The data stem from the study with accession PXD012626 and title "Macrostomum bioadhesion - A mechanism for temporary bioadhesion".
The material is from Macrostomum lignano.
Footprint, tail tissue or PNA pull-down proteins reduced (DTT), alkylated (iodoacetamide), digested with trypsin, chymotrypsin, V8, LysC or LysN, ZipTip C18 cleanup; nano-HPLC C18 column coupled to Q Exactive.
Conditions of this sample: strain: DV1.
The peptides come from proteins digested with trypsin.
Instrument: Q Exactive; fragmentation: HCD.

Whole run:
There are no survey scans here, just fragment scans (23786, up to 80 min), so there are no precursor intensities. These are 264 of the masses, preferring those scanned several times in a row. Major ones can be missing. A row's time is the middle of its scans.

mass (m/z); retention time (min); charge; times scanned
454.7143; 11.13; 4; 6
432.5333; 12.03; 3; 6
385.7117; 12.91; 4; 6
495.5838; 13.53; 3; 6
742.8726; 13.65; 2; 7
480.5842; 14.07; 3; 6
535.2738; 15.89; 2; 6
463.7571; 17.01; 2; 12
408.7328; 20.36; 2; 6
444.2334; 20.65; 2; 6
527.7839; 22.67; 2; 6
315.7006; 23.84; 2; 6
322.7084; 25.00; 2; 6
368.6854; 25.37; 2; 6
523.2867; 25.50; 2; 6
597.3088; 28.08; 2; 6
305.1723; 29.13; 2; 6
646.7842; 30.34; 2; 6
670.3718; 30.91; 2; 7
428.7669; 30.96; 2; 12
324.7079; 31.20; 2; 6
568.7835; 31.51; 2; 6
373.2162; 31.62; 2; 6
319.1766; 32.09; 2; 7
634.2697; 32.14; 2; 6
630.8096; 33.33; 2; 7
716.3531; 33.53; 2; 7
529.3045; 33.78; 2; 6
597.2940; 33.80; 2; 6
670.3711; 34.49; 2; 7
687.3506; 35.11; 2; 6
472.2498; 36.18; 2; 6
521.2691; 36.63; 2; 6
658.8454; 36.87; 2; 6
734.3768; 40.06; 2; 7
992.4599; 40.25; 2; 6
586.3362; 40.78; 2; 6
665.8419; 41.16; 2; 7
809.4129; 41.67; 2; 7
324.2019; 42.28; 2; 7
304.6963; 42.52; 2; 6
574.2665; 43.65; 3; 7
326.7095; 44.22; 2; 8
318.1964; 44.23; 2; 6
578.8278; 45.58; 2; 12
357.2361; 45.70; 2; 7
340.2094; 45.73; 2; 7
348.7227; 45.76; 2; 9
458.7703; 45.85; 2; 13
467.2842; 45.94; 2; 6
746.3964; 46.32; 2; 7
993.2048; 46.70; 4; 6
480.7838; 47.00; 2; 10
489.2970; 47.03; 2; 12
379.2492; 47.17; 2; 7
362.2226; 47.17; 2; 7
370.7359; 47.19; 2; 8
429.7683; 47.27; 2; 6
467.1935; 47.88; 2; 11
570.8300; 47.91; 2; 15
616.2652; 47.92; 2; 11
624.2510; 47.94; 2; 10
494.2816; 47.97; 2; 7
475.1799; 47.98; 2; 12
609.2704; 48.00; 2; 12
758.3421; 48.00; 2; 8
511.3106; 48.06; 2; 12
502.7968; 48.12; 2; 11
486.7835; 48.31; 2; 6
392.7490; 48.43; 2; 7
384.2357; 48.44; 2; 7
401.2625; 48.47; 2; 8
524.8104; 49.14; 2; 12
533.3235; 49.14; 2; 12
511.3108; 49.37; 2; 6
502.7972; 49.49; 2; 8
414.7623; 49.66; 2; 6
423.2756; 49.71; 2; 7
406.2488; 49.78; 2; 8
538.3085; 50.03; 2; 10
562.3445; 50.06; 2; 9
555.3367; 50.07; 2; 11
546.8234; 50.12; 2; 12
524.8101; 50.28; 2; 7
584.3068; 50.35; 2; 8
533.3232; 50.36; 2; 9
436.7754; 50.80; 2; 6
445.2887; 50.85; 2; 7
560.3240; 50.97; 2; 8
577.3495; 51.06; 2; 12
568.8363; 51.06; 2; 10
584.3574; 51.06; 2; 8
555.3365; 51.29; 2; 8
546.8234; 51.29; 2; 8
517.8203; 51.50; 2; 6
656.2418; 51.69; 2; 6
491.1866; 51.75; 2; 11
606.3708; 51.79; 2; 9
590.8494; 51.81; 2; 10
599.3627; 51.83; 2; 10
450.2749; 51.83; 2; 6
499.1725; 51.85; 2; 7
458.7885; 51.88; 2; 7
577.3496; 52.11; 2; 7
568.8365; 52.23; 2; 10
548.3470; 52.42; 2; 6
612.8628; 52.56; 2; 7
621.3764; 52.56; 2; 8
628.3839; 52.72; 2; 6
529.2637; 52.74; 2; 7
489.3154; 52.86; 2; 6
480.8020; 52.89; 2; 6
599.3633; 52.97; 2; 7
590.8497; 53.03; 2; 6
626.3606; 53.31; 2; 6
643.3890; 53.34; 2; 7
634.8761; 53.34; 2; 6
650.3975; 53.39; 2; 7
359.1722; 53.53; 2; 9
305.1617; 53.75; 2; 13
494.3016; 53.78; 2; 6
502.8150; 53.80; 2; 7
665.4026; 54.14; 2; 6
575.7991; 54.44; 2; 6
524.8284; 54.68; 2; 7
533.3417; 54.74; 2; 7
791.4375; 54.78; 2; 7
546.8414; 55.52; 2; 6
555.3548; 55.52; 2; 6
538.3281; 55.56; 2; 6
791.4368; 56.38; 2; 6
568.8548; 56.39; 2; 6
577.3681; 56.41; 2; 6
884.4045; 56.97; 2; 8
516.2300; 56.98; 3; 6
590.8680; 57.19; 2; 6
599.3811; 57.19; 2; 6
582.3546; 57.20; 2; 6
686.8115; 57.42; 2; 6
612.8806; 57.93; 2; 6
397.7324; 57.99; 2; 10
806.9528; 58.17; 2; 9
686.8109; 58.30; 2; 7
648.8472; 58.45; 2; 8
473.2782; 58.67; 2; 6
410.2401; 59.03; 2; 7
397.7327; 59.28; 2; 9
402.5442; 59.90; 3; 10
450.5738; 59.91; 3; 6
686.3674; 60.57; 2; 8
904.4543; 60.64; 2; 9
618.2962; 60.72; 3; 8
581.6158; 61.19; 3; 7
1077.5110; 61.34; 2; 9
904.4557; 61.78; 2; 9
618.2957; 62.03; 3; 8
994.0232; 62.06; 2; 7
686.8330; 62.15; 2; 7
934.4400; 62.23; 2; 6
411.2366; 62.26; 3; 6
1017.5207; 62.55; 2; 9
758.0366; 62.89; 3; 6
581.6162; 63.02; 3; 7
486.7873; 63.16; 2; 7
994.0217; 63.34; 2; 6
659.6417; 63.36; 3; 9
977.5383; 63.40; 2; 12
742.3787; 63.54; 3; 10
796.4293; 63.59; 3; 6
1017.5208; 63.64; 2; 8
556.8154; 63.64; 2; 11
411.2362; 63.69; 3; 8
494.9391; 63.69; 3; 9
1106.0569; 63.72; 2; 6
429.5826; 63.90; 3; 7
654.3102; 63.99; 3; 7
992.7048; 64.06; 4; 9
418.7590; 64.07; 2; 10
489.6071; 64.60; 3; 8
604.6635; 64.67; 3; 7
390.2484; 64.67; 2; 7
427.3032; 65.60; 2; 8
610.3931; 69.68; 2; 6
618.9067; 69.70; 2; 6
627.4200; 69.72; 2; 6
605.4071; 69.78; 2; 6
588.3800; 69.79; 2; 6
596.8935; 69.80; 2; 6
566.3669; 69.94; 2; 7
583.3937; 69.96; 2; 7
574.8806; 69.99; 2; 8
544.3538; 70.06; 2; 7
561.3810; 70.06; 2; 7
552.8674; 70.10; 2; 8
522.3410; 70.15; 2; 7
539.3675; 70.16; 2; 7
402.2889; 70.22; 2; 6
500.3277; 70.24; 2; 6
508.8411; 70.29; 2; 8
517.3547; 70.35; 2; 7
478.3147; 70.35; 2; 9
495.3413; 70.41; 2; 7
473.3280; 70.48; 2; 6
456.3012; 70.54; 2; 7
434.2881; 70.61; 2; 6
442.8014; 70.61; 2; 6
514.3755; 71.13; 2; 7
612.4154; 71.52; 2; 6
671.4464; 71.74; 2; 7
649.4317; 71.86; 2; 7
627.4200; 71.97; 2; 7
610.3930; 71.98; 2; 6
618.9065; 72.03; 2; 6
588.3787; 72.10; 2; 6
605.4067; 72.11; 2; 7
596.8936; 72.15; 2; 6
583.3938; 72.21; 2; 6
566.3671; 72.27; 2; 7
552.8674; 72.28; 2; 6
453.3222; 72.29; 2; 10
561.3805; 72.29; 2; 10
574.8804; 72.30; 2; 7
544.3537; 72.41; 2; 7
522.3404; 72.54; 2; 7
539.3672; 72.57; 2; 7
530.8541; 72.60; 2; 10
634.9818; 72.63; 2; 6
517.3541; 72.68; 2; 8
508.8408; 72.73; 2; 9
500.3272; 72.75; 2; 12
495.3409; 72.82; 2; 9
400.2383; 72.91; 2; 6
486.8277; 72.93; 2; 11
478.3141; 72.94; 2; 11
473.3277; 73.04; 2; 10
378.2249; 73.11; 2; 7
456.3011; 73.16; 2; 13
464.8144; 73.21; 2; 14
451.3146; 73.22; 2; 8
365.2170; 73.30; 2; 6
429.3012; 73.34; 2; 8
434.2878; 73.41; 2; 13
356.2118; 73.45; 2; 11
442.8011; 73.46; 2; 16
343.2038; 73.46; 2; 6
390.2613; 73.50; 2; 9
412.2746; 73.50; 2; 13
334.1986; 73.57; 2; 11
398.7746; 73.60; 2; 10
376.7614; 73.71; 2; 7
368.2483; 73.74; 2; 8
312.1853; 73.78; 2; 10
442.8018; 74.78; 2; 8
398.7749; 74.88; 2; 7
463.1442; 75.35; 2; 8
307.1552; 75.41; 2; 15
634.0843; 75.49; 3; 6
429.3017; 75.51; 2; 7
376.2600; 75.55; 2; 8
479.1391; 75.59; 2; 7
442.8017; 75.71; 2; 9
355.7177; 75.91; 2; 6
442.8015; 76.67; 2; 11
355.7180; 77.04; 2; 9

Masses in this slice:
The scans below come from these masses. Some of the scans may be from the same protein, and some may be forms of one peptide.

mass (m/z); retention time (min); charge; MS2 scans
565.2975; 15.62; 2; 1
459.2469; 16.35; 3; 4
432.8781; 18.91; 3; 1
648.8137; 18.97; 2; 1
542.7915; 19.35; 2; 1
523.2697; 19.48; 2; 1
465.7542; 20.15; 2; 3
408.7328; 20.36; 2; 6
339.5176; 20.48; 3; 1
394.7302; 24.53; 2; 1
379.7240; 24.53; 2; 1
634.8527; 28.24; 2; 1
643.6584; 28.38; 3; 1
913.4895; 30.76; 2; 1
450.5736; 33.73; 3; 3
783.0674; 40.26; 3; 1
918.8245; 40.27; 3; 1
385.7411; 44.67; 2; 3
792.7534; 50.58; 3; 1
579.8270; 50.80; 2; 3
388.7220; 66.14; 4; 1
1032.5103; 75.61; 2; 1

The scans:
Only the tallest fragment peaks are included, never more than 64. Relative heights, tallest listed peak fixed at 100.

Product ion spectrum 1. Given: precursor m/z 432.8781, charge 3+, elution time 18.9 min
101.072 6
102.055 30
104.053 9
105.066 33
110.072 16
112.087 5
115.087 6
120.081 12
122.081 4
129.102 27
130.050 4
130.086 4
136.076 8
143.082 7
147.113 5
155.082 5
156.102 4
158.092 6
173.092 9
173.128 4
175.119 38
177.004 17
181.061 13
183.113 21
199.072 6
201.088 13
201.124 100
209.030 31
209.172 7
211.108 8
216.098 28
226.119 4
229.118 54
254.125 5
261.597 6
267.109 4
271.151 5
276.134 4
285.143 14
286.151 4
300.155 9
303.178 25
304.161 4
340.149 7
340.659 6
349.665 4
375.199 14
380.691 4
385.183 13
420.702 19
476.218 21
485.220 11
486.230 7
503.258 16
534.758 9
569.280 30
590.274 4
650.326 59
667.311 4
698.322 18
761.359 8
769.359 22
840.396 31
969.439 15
Possible peptides:
  VEVEAAEHEQR (secure, 99%)
Fragment annotation: 201.124 (a(2)+); 229.118 (b(2)+); 175.119 (y(1)+); 840.396 (y(7)+); 569.280 (y(4)+); 102.055 (imm. E); 303.178 (y(2)+); 769.359 (y(6)+); 476.218 (y(8)-H2O++); 420.702 (y(7)++); 698.322 (y(5)+); 110.072 (imm. H); 969.439 (y(8)+); 285.143 (y(4)++); 201.088 (internal EA); 385.183 (y(6)++); 485.220 (y(8)++); 534.758 (y(9)++); 173.092 (internal EA-CO); 300.155 (internal VEA); 211.108 (b(2)-H2O+); 143.082 (internal AA); 115.087 (internal AA-CO); 340.659 (y(5)-H2O++); 158.092 (y(1)-NH3+); 101.072 (imm. Q); 112.087 (imm. R-NH3); 590.274 (y(10)-H2O++); 267.109 (internal EH); 349.665 (y(5)++); 286.151 (y(2)-NH3+)

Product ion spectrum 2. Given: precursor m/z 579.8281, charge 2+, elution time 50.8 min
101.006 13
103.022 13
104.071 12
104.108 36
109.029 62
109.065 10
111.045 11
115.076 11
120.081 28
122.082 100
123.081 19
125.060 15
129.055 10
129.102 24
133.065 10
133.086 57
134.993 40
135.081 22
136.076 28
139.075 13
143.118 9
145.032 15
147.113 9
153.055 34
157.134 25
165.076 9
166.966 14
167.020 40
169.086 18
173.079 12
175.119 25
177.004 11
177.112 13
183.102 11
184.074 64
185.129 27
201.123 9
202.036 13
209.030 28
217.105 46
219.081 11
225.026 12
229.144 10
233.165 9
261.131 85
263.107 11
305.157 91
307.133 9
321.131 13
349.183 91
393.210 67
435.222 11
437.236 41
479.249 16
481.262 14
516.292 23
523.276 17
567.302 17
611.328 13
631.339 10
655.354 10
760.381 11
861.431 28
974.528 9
Possible peptides: not identified

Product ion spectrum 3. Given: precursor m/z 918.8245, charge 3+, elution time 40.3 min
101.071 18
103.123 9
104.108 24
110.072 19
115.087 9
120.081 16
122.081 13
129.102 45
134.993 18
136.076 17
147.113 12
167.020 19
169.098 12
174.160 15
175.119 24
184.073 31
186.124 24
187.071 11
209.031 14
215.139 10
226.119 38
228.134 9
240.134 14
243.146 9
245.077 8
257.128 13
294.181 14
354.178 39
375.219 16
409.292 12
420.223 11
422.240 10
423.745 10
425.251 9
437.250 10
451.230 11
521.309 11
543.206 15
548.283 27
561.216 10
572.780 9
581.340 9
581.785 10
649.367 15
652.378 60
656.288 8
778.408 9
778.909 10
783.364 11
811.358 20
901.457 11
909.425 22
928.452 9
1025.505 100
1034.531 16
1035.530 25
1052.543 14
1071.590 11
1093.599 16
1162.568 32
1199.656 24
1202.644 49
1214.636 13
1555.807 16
Possible peptides:
  AGVGKPAAPPPQQPQQPEDLVQVQFK (secure, 99%)
Fragment annotation: 652.378 (b(8)+); 1202.644 (y(10)+); 129.102 (y(1)-H2O+); 354.178 (internal PQQ); 548.283 (internal PPPQQ); 1199.656 (b(13)+); 101.071 (a(2)+); 375.219 (b(9)++); 120.081 (imm. F); 1555.807 (y(13)+); 649.367 (y(5)+); 240.134 (internal PAA); 294.181 (y(2)+); 147.113 (y(1)+); 1071.590 (b(12)+); 420.223 (internal PPPQ); 521.309 (y(4)+); 451.230 (internal PPQQ); 422.240 (y(3)+); 423.745 (b(10)++); 778.909 (y(13)++ isotope); 228.134 (b(3)+); 581.340 (b(7)+); 778.408 (y(13)++)

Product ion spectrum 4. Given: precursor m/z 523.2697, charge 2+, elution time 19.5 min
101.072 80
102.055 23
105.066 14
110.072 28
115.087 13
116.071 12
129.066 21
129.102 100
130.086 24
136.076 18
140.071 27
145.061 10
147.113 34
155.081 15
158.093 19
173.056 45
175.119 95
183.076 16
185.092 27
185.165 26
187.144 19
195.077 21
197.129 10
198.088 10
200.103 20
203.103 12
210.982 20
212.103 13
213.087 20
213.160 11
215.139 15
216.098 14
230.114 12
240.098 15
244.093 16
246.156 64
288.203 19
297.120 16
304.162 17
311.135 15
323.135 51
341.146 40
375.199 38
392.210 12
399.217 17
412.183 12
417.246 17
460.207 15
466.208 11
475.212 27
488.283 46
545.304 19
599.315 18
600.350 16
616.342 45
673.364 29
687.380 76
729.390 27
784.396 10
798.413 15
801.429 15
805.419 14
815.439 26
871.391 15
Possible peptides:
  ETQAQLEAR (secure, 99%)
Fragment annotation: 175.119 (y(1)+); 101.072 (imm. Q); 687.380 (y(6)+); 246.156 (y(2)+); 488.283 (y(4)+); 616.342 (y(5)+); 341.146 (b(3)-H2O+); 375.199 (y(3)+); 815.439 (y(7)+); 102.055 (a(1)+); 213.087 (b(2)-H2O+); 158.093 (y(1)-NH3+); 599.315 (y(5)-NH3+); 399.217 (y(7)-H2O++); 798.413 (y(7)-NH3+); 412.183 (b(4)-H2O+); 203.103 (a(2)+)

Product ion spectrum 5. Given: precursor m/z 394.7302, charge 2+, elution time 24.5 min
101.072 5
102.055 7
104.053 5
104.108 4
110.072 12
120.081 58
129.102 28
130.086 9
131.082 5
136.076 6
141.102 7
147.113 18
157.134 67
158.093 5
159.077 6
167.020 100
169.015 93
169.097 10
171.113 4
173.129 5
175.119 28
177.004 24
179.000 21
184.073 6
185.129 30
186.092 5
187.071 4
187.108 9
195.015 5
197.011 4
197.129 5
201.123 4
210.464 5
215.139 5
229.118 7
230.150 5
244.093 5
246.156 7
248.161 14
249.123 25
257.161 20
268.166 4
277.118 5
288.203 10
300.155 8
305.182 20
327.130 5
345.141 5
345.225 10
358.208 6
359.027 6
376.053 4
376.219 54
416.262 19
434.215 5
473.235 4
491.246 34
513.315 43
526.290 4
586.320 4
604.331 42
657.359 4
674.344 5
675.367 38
Possible peptides:
  LAIDAGTK (secure, 99%)
Fragment annotation: 157.134 (a(2)+); 376.219 (y(4)+); 604.331 (y(6)+); 675.367 (y(7)+); 491.246 (y(5)+); 185.129 (b(2)+); 129.102 (y(1)-H2O+); 305.182 (y(3)+); 147.113 (y(1)+); 248.161 (y(2)+); 130.086 (y(1)-NH3+); 300.155 (internal AID); 358.208 (y(4)-H2O+); 230.150 (y(2)-H2O+); 345.141 (internal DAGT); 244.093 (internal DAG); 586.320 (y(6)-H2O+); 657.359 (y(7)-H2O+); 473.235 (y(5)-H2O+)

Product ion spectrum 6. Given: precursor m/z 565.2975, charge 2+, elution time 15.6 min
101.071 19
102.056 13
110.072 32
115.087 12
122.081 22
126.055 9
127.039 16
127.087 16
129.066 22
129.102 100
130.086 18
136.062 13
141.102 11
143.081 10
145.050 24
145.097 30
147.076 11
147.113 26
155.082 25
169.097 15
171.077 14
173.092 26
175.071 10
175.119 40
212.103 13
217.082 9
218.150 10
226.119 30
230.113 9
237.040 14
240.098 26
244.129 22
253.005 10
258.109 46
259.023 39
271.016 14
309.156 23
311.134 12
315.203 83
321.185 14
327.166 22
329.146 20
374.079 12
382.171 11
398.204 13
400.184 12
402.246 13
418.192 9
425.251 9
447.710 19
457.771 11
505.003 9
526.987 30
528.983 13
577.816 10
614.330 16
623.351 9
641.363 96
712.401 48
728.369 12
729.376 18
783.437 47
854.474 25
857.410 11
Possible peptides:
  SSTAAAPTQPAK (secure, 99%)
Fragment annotation: 129.102 (y(1)-H2O+); 641.363 (y(6)+); 315.203 (y(3)+); 712.401 (y(7)+); 783.437 (y(8)+); 258.109 (b(3)-H2O+); 226.119 (internal TAA-H2O); 147.113 (y(1)+); 854.474 (y(9)+); 309.156 (internal PTQ-H2O); 327.166 (internal PTQ); 244.129 (internal TAA); 329.146 (b(4)-H2O+); 101.071 (imm. Q); 130.086 (y(1)-NH3+); 321.185 (y(6)++); 398.204 (internal APTQ); 400.184 (b(5)-H2O+); 147.076 (a(2)+); 218.150 (y(2)+); 175.071 (b(2)+); 425.251 (y(4)-H2O+); 623.351 (y(6)-H2O+); 418.192 (b(5)+)

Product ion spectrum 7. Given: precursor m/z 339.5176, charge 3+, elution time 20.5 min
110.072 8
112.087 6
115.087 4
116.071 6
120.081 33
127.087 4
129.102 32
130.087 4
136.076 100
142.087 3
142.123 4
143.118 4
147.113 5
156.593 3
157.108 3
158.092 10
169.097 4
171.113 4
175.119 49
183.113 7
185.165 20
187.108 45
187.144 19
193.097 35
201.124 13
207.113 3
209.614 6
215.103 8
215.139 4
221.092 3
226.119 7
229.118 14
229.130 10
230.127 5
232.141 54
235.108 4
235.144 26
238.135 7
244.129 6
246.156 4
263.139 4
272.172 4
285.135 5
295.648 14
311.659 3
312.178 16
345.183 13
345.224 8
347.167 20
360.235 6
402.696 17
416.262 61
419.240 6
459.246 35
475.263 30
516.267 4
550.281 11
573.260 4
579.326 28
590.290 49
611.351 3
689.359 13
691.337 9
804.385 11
Possible peptides:
  VLDVDKDGR (secure, 99%)
Fragment annotation: 232.141 (y(2)+); 175.119 (y(1)+); 590.290 (y(5)+); 475.263 (y(4)+); 185.165 (a(2)+); 347.167 (y(3)+); 402.696 (y(7)++); 295.648 (y(5)++); 689.359 (y(6)+); 345.183 (y(6)++); 804.385 (y(7)+); 158.092 (y(1)-NH3+); 229.130 (y(4)-H2O++); 238.135 (y(4)++); 112.087 (imm. R-NH3); 573.260 (y(5)-NH3+); 157.108 (y(1)-H2O+)

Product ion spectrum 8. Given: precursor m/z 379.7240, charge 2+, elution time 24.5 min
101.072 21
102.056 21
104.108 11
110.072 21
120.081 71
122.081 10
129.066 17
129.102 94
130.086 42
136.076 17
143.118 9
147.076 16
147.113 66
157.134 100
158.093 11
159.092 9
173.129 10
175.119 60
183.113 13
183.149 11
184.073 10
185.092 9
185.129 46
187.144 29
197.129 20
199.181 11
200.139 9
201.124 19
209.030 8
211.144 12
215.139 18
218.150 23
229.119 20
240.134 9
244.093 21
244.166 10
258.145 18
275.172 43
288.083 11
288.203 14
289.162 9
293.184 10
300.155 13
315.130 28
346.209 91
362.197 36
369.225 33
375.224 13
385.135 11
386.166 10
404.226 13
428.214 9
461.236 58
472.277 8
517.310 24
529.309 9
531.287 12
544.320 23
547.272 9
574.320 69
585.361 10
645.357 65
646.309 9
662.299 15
Possible peptides:
  LAIDAGAK (secure, 99%)
Fragment annotation: 157.134 (a(2)+); 129.102 (y(1)-H2O+); 346.209 (y(4)+); 574.320 (y(6)+); 147.113 (y(1)+); 645.357 (y(7)+); 461.236 (y(5)+); 185.129 (b(2)+); 275.172 (y(3)+); 130.086 (y(1)-NH3+); 315.130 (internal DAGA); 218.150 (y(2)+); 244.093 (internal DAG); 101.072 (internal AG-CO); 229.119 (internal ID); 201.124 (y(2)-NH3+); 258.145 (y(3)-NH3+); 129.066 (internal AG); 300.155 (internal AID); 200.139 (y(2)-H2O+)

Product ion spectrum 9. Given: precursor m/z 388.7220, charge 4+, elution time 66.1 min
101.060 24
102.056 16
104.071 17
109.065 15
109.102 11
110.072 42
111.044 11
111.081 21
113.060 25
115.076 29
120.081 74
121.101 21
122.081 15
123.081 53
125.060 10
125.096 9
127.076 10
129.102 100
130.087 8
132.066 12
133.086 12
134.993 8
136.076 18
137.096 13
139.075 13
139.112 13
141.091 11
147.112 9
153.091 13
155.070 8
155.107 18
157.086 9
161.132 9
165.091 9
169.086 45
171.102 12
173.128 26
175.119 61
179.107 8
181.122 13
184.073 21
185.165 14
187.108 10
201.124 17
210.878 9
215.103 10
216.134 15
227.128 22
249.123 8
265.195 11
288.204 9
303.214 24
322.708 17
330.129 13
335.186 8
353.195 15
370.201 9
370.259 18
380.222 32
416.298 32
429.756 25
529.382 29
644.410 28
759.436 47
Possible peptides:
  KYMAVTVDLDRLK (favoured, 70%)
Fragment annotation: 129.102 (y(1)-H2O+); 759.436 (y(6)+); 416.298 (y(3)+); 380.222 (y(6)++); 644.410 (y(5)+); 429.756 (y(7)++); 136.076 (imm. Y); 322.708 (y(5)++); 147.112 (y(1)+); 130.087 (y(1)-NH3+)

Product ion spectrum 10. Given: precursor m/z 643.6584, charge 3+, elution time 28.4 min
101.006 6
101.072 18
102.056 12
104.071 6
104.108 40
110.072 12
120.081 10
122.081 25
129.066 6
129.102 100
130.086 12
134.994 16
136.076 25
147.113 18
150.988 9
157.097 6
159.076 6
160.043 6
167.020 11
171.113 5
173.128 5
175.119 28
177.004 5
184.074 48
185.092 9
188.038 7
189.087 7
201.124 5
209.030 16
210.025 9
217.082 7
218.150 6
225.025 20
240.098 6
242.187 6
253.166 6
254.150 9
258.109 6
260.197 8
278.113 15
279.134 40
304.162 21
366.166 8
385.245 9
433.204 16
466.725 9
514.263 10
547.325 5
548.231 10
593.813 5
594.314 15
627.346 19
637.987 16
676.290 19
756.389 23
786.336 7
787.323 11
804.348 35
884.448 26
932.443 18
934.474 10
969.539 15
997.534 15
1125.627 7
Possible peptides:
  LRDEIEQLKQQDEER (probable, 90%)
Fragment annotation: 804.348 (y(6)+); 175.119 (y(1)+); 884.448 (b(7)+); 756.389 (b(6)+); 304.162 (y(2)+); 676.290 (y(5)+); 627.346 (b(5)+); 932.443 (y(7)+); 101.072 (imm. Q); 637.987 (precursor-NH3+++); 433.204 (y(3)+); 969.539 (a(8)+); 997.534 (b(8)+); 102.056 (imm. E); 787.323 (y(6)-NH3+); 514.263 (b(4)+); 548.231 (y(4)+); 466.725 (y(7)++); 786.336 (y(6)-H2O+); 1125.627 (b(9)+); 253.166 (b(2)-NH3+)

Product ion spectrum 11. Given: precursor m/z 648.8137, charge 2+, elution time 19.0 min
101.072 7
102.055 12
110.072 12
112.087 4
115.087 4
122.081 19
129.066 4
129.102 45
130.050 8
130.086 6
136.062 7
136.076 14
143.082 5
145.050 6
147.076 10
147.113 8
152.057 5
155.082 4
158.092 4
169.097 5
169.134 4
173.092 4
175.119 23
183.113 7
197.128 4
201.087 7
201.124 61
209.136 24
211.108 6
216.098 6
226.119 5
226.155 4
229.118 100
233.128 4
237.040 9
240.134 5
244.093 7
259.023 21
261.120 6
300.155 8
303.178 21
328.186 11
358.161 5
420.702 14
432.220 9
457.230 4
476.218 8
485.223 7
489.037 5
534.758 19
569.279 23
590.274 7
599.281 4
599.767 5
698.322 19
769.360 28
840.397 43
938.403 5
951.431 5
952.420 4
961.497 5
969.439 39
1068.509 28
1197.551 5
Same neutral mass as scan 1, in a different charge state and at about the same time. The peaks in common include that scan's y(4)+, y(5)+, y(6)+, y(7)+, y(7)++, y(8)+, y(8)++ and y(9)++.
Possible peptides:
  VEVEAAEHEQR (secure, 99%)
Fragment annotation: 229.118 (b(2)+); 201.124 (a(2)+); 840.397 (y(7)+); 969.439 (y(8)+); 769.360 (y(6)+); 1068.509 (y(9)+); 569.279 (y(4)+); 175.119 (y(1)+); 303.178 (y(2)+); 534.758 (y(9)++); 698.322 (y(5)+); 420.702 (y(7)++); 110.072 (imm. H); 102.055 (imm. E); 328.186 (b(3)+); 432.220 (y(3)+); 300.155 (internal VEA); 476.218 (y(8)-H2O++); 201.087 (internal EA); 485.223 (y(8)++); 101.072 (imm. Q); 590.274 (y(10)-H2O++); 211.108 (b(2)-H2O+); 358.161 (internal EVE); 1197.551 (y(10)+); 143.082 (internal AA); 951.431 (y(8)-H2O+); 599.281 (y(10)++); 158.092 (y(1)-NH3+); 173.092 (internal EA-CO); 457.230 (b(4)+); 115.087 (internal AA-CO); 112.087 (imm. R-NH3); 952.420 (y(8)-NH3+)

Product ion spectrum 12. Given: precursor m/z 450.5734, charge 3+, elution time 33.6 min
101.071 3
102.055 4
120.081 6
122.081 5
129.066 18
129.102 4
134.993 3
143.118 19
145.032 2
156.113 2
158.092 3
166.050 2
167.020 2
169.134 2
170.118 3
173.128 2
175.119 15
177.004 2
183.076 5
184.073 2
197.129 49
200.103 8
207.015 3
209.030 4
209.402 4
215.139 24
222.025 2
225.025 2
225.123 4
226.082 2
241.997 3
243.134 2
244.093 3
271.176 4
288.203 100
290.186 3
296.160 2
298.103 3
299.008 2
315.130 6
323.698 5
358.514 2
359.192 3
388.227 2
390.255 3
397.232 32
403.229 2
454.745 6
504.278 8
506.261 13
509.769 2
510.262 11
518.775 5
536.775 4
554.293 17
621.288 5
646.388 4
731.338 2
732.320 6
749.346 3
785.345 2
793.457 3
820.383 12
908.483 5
Possible peptides: not identified

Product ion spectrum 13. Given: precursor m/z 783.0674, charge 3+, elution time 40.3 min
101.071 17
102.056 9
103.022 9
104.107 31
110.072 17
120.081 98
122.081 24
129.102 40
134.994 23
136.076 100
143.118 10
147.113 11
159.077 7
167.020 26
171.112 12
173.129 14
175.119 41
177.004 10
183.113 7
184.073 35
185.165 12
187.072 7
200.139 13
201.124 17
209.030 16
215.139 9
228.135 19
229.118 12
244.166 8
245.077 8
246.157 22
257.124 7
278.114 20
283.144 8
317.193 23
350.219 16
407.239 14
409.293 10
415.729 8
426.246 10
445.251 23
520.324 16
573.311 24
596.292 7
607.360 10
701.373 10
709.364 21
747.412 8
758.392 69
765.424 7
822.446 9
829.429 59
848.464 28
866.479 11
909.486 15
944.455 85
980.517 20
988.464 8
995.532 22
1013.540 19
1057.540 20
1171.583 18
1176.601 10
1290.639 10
Possible peptides:
  IVHGISGTTFYNLDAGQQQAAR (secure, 99%)
Fragment annotation: 136.076 (imm. Y); 120.081 (imm. F); 944.455 (y(9)+); 758.392 (y(7)+); 829.429 (y(8)+); 175.119 (y(1)+); 848.464 (b(9)-H2O+); 573.311 (y(5)+); 317.193 (y(3)+); 445.251 (y(4)+); 995.532 (b(10)-H2O+); 246.157 (y(2)+); 1057.540 (y(10)+); 278.114 (internal YN); 228.135 (internal NL); 1013.540 (b(10)+); 1171.583 (y(11)+); 110.072 (imm. H); 101.071 (imm. Q); 201.124 (internal IS); 350.219 (b(3)+); 520.324 (b(5)+); 407.239 (b(4)+); 173.129 (internal IS-CO); 200.139 (internal NL-CO); 171.112 (internal GI); 229.118 (internal LD); 185.165 (a(2)+); 866.479 (b(9)+); 1176.601 (b(11)+); 701.373 (y(6)+); 607.360 (b(6)+); 1290.639 (b(12)+); 143.118 (internal GI-CO); 747.412 (b(8)-H2O+); 765.424 (b(8)+); 183.113 (internal IS-H2O); 257.124 (internal QQ); 159.077 (internal GT); 187.072 (internal DA)

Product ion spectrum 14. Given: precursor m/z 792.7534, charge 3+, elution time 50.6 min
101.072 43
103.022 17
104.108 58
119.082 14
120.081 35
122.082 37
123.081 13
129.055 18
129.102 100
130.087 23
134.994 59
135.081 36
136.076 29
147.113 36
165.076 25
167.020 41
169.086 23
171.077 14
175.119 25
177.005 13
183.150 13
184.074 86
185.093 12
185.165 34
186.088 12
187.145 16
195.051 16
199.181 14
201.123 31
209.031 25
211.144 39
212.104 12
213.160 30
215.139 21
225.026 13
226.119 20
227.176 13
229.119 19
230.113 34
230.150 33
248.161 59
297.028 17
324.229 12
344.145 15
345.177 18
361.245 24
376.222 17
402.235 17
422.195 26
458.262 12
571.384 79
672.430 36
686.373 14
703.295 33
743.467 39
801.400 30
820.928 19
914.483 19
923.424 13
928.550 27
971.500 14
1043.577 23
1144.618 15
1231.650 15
Possible peptides:
  TKDLLDDLTQSTDGQATPLITK picked at isotope +2 (secure, 99%)
Fragment annotation: 129.102 (y(1)-H2O+); 571.384 (y(5)+); 248.161 (y(2)+); 101.072 (imm. Q); 743.467 (y(7)+); 672.430 (y(6)+); 147.113 (y(1)+); 230.150 (b(2)+); 801.400 (b(7)+); 928.550 (y(9)+); 361.245 (y(3)+); 130.087 (y(1)-NH3+); 1043.577 (y(10)+); 914.483 (b(8)+); 345.177 (b(3)+); 1144.618 (y(11)+); 344.145 (internal LDD); 1231.650 (y(12)+); 686.373 (b(6)+); 324.229 (internal PLI); 458.262 (b(4)+)

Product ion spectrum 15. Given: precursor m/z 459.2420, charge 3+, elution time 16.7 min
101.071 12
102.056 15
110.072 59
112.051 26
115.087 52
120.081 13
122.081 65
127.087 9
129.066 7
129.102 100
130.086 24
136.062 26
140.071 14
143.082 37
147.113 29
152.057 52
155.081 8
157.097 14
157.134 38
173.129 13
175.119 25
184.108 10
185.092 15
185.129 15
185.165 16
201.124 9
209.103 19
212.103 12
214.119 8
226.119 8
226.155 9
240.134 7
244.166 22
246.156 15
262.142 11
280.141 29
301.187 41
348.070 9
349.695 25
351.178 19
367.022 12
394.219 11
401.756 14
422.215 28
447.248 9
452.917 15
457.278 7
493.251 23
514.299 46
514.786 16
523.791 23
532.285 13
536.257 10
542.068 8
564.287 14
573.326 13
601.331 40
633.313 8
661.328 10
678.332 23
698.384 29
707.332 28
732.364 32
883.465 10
Possible peptides:
  AAAAHAANPSGGVGPK (secure, 99%)
Fragment annotation: 129.102 (y(1)-H2O+); 110.072 (imm. H); 115.087 (a(2)+); 514.299 (y(6)+); 301.187 (y(3)+); 601.331 (y(7)+); 143.082 (b(2)+); 147.113 (y(1)+); 280.141 (internal AAH); 698.384 (y(8)+); 422.215 (b(5)+); 349.695 (y(8)++); 130.086 (y(1)-NH3+); 678.332 (b(8)+); 493.251 (b(6)+); 244.166 (y(2)+); 351.178 (internal AAAH); 564.287 (b(7)+); 394.219 (a(5)+); 883.465 (y(10)+); 226.155 (y(2)-H2O+); 214.119 (b(3)+); 457.278 (y(5)+)

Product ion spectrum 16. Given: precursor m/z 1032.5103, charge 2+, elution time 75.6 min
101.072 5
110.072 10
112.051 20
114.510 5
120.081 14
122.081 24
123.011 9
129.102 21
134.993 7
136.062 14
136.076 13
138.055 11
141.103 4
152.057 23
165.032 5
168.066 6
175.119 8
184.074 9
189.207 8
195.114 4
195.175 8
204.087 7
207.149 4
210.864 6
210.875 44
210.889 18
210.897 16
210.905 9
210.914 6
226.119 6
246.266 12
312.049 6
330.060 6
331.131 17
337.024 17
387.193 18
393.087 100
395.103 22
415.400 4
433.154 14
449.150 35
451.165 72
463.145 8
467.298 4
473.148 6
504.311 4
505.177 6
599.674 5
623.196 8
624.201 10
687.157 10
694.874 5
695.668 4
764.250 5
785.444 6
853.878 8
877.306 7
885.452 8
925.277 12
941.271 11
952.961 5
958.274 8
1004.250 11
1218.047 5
Possible peptides: not identified

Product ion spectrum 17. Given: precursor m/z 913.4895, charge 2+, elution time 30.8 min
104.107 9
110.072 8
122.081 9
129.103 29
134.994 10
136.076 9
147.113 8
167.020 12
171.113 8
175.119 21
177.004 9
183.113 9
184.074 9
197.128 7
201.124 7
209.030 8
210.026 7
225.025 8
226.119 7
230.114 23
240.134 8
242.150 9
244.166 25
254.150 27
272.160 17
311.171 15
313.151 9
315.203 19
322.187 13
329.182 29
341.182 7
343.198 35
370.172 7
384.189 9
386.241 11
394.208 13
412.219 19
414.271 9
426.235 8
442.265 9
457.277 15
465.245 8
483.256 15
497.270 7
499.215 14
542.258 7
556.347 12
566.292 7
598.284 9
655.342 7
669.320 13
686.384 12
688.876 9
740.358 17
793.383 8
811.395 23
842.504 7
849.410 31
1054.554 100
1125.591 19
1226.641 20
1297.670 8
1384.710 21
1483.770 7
Possible peptides:
  LSAAVSATAPATGGDVAAAPK (secure, 99%)
Fragment annotation: 1054.554 (y(12)+); 343.198 (b(4)+); 129.103 (y(1)-H2O+); 329.182 (internal SAAV); 254.150 (b(3)-H2O+); 244.166 (y(2)+); 230.114 (internal SAA); 1384.710 (y(16)+); 1226.641 (y(14)+); 1125.591 (y(13)+); 315.203 (y(3)+); 272.160 (b(3)+); 311.171 (internal AAAP); 457.277 (y(5)+); 499.215 (internal PATGGD); 556.347 (y(6)+); 386.241 (y(4)+); 384.189 (internal PATGG); 242.150 (internal AAV); 442.265 (b(5)+); 183.113 (b(2)-H2O+); 414.271 (a(5)+); 240.134 (internal APA); 171.113 (internal AV); 1297.670 (y(15)+); 147.113 (y(1)+); 201.124 (b(2)+); 341.182 (internal ATAP); 1483.770 (y(17)+)

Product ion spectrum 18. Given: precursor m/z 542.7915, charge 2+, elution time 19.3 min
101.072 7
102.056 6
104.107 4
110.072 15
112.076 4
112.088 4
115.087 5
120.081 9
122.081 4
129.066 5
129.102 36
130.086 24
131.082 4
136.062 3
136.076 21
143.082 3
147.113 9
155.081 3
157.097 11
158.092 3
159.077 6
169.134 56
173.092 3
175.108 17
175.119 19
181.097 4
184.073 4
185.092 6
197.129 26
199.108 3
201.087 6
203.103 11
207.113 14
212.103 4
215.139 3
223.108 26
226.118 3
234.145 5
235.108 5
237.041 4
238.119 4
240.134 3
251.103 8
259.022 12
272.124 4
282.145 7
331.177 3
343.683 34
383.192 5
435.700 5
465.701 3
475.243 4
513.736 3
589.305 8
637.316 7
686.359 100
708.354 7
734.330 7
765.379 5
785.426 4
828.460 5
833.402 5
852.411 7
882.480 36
Possible peptides:
  TTPVPSQAQR (secure, 99%)
Fragment annotation: 686.359 (y(6)+); 882.480 (y(8)+); 343.683 (y(6)++); 175.119 (y(1)+); 175.108 (a(2)+); 203.103 (b(2)+); 589.305 (y(5)+); 282.145 (b(3)-H2O+); 101.072 (imm. Q); 185.092 (b(2)-H2O+); 765.379 (b(8)-NH3+); 785.426 (y(7)+); 112.088 (imm. R-NH3); 158.092 (y(1)-NH3+)

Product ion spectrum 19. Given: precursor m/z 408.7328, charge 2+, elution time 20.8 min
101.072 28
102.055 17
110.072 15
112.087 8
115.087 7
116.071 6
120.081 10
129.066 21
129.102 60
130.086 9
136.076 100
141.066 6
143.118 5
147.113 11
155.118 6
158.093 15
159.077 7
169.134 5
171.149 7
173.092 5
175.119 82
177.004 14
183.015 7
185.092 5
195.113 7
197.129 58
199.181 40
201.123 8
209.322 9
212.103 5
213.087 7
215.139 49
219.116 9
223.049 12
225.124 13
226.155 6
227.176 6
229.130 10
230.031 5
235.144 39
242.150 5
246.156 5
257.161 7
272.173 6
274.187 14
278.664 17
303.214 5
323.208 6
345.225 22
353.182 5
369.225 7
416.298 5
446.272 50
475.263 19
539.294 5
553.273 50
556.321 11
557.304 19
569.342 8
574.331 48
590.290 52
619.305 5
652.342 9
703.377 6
Possible peptides:
  LIDSAAAR (probable, 85%)
Fragment annotation: 175.119 (y(1)+); 590.290 (y(6)+); 199.181 (a(2)+); 475.263 (y(5)+); 158.093 (y(1)-NH3+); 229.130 (y(2)-NH3+); 112.087 (imm. R-NH3); 227.176 (b(2)+); 703.377 (y(7)+); 246.156 (y(2)+)

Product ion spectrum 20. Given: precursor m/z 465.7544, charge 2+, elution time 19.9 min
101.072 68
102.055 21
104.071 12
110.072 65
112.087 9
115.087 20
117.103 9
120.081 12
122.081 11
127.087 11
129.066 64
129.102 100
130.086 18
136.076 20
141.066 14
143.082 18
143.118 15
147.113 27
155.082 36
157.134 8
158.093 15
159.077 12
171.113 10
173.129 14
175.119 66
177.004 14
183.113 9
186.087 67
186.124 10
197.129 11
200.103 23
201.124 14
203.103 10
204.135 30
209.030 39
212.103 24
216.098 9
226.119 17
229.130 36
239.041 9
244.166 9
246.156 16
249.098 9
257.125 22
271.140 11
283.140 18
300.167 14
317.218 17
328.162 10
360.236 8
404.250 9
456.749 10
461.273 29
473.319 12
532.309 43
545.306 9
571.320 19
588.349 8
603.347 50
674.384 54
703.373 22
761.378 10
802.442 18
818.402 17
Possible peptides:
  GAGAAAAGSLGK (secure, 99%)
Fragment annotation: 129.102 (y(1)-H2O+); 101.072 (a(2)+); 186.087 (b(3)+); 129.066 (b(2)+); 674.384 (y(8)+); 603.347 (y(7)+); 532.309 (y(6)+); 229.130 (a(4)+); 204.135 (y(2)+); 461.273 (y(5)+); 147.113 (y(1)+); 200.103 (internal AGA); 257.125 (b(4)+); 802.442 (y(10)+); 130.086 (y(1)-NH3+); 317.218 (y(3)+); 158.093 (a(3)+); 300.167 (a(5)+); 271.140 (internal AGAA); 456.749 (precursor-H2O++); 328.162 (b(5)+); 186.124 (y(2)-H2O+); 404.250 (y(4)+); 216.098 (internal AGS)

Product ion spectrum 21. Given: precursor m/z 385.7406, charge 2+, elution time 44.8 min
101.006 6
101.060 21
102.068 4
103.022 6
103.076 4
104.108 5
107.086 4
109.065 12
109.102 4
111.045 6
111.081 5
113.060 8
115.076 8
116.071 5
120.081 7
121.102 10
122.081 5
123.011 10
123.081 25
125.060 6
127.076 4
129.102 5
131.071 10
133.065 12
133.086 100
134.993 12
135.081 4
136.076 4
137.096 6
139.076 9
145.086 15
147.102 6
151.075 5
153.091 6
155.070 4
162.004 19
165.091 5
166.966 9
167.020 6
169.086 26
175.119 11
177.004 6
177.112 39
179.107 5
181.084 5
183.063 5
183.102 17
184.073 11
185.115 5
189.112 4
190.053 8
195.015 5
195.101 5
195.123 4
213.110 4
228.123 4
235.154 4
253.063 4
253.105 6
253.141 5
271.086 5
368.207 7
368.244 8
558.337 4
Possible peptides: unidentified

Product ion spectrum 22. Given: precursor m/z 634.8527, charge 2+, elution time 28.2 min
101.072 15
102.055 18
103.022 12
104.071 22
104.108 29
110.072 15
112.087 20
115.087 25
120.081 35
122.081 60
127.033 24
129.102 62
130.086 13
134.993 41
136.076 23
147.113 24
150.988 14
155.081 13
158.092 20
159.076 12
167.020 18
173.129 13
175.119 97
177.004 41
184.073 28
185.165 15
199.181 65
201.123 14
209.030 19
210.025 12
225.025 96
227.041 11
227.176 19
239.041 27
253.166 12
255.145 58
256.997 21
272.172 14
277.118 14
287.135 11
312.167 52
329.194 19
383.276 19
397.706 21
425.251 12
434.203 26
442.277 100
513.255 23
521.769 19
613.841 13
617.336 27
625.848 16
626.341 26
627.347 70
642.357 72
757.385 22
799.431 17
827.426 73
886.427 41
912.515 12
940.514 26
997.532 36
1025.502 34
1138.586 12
Possible peptides:
  LLREDAELGPR (secure, 99%)
Fragment annotation: 442.277 (y(4)+); 175.119 (y(1)+); 827.426 (b(7)+); 642.357 (y(6)+); 627.347 (b(5)+); 199.181 (a(2)+); 255.145 (y(2)-NH3+); 312.167 (y(3)-NH3+); 886.427 (y(8)+); 997.532 (b(9)+); 1025.502 (y(9)-NH3+); 626.341 (precursor-NH3++); 940.514 (b(8)+); 513.255 (y(9)-NH3++); 757.385 (y(7)+); 112.087 (imm. R-NH3); 158.092 (y(1)-NH3+); 227.176 (b(2)+); 329.194 (y(3)+); 383.276 (b(3)+); 521.769 (y(9)++); 102.055 (imm. E); 799.431 (a(7)+); 625.848 (precursor-H2O++); 272.172 (y(2)+); 155.081 (internal GP); 912.515 (a(8)+); 1138.586 (y(10)-NH3+); 425.251 (y(4)-NH3+)

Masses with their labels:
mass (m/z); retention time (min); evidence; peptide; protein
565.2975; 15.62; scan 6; SSTAAAPTQPAK; Bromodomain-containing protein (A0A267EY51)
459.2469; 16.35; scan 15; AAAAHAANPSGGVGPK; SH3 domain-containing protein (A0A267G676)
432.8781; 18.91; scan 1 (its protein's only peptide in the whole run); VEVEAAEHEQR; Tropomyosin (A0A1I8H8N3) (rests on one peptide)
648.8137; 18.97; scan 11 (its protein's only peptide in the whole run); VEVEAAEHEQR; Tropomyosin (A0A1I8H8N3) (rests on one peptide)
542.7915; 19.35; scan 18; TTPVPSQAQR; Bromodomain-containing protein (A0A267EY51)
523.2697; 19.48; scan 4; ETQAQLEAR; Glutaredoxin domain-containing protein (A0A1I8G8I8)
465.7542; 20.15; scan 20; GAGAAAAGSLGK; Bromodomain-containing protein (A0A267EY51)
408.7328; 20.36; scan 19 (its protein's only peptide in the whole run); LIDSAAAR; Fatty acid synthase (A0A267E5P5) (rests on one peptide)
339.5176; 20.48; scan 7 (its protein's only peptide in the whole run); VLDVDKDGR; Sarcoplasmic calcium-binding protein (A0A1I8J3F6) (rests on one peptide)
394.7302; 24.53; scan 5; LAIDAGTK; Serine hydroxymethyltransferase (A0A267DRP5)
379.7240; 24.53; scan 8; LAIDAGAK; a variant or close relative of Serine hydroxymethyltransferase (A0A267DRP5)
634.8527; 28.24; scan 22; LLREDAELGPR; Serine hydroxymethyltransferase (A0A267DRP5)
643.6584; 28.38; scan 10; LRDEIEQLKQQDEER; SH3 domain-containing protein (A0A267G676)
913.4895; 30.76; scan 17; LSAAVSATAPATGGDVAAAPK; Glutaredoxin domain-containing protein (A0A1I8G8I8)
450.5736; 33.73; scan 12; no label; -
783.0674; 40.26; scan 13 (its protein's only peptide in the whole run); IVHGISGTTFYNLDAGQQQAAR; Uncharacterized protein (A0A267EZG4) (rests on one peptide)
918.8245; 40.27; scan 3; AGVGKPAAPPPQQPQQPEDLVQVQFK; SH3 domain-containing protein (A0A267G676)
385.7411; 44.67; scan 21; no label; -
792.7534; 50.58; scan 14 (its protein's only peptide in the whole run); TKDLLDDLTQSTDGQATPLITK picked at isotope +2; MACPF domain-containing protein (A0A267E523) (rests on one peptide)
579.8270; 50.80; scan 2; no label; -
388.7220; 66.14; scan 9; KYMAVTVDLDRLK (uncertain); SH3 domain-containing protein (A0A267G676), if the peptide is right
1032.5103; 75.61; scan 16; no label; -

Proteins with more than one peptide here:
- Scans 3, 10 and 15: 3 peptides of SH3 domain-containing protein (BOX15_Mlig012381g1, A0A267G676). These scans cover residues 117-132, 163-188 and 327-341 of its 393 residues. Scan 9 may belong here too.
- Scans 4 and 17: 2 peptides of Glutaredoxin domain-containing protein (A0A1I8G8I8). These scans cover residues 115-144 of its 345 residues.
- Scans 5, 8 and 22: 3 peptides of Serine hydroxymethyltransferase (BOX15_Mlig000733g5, A0A267DRP5) or of its close relatives.
- Scans 6, 18 and 20: 3 peptides of Bromodomain-containing protein (BOX15_Mlig011125g1, A0A267EY51). These scans cover residues 187-198, 214-223 and 554-565 of its 749 residues.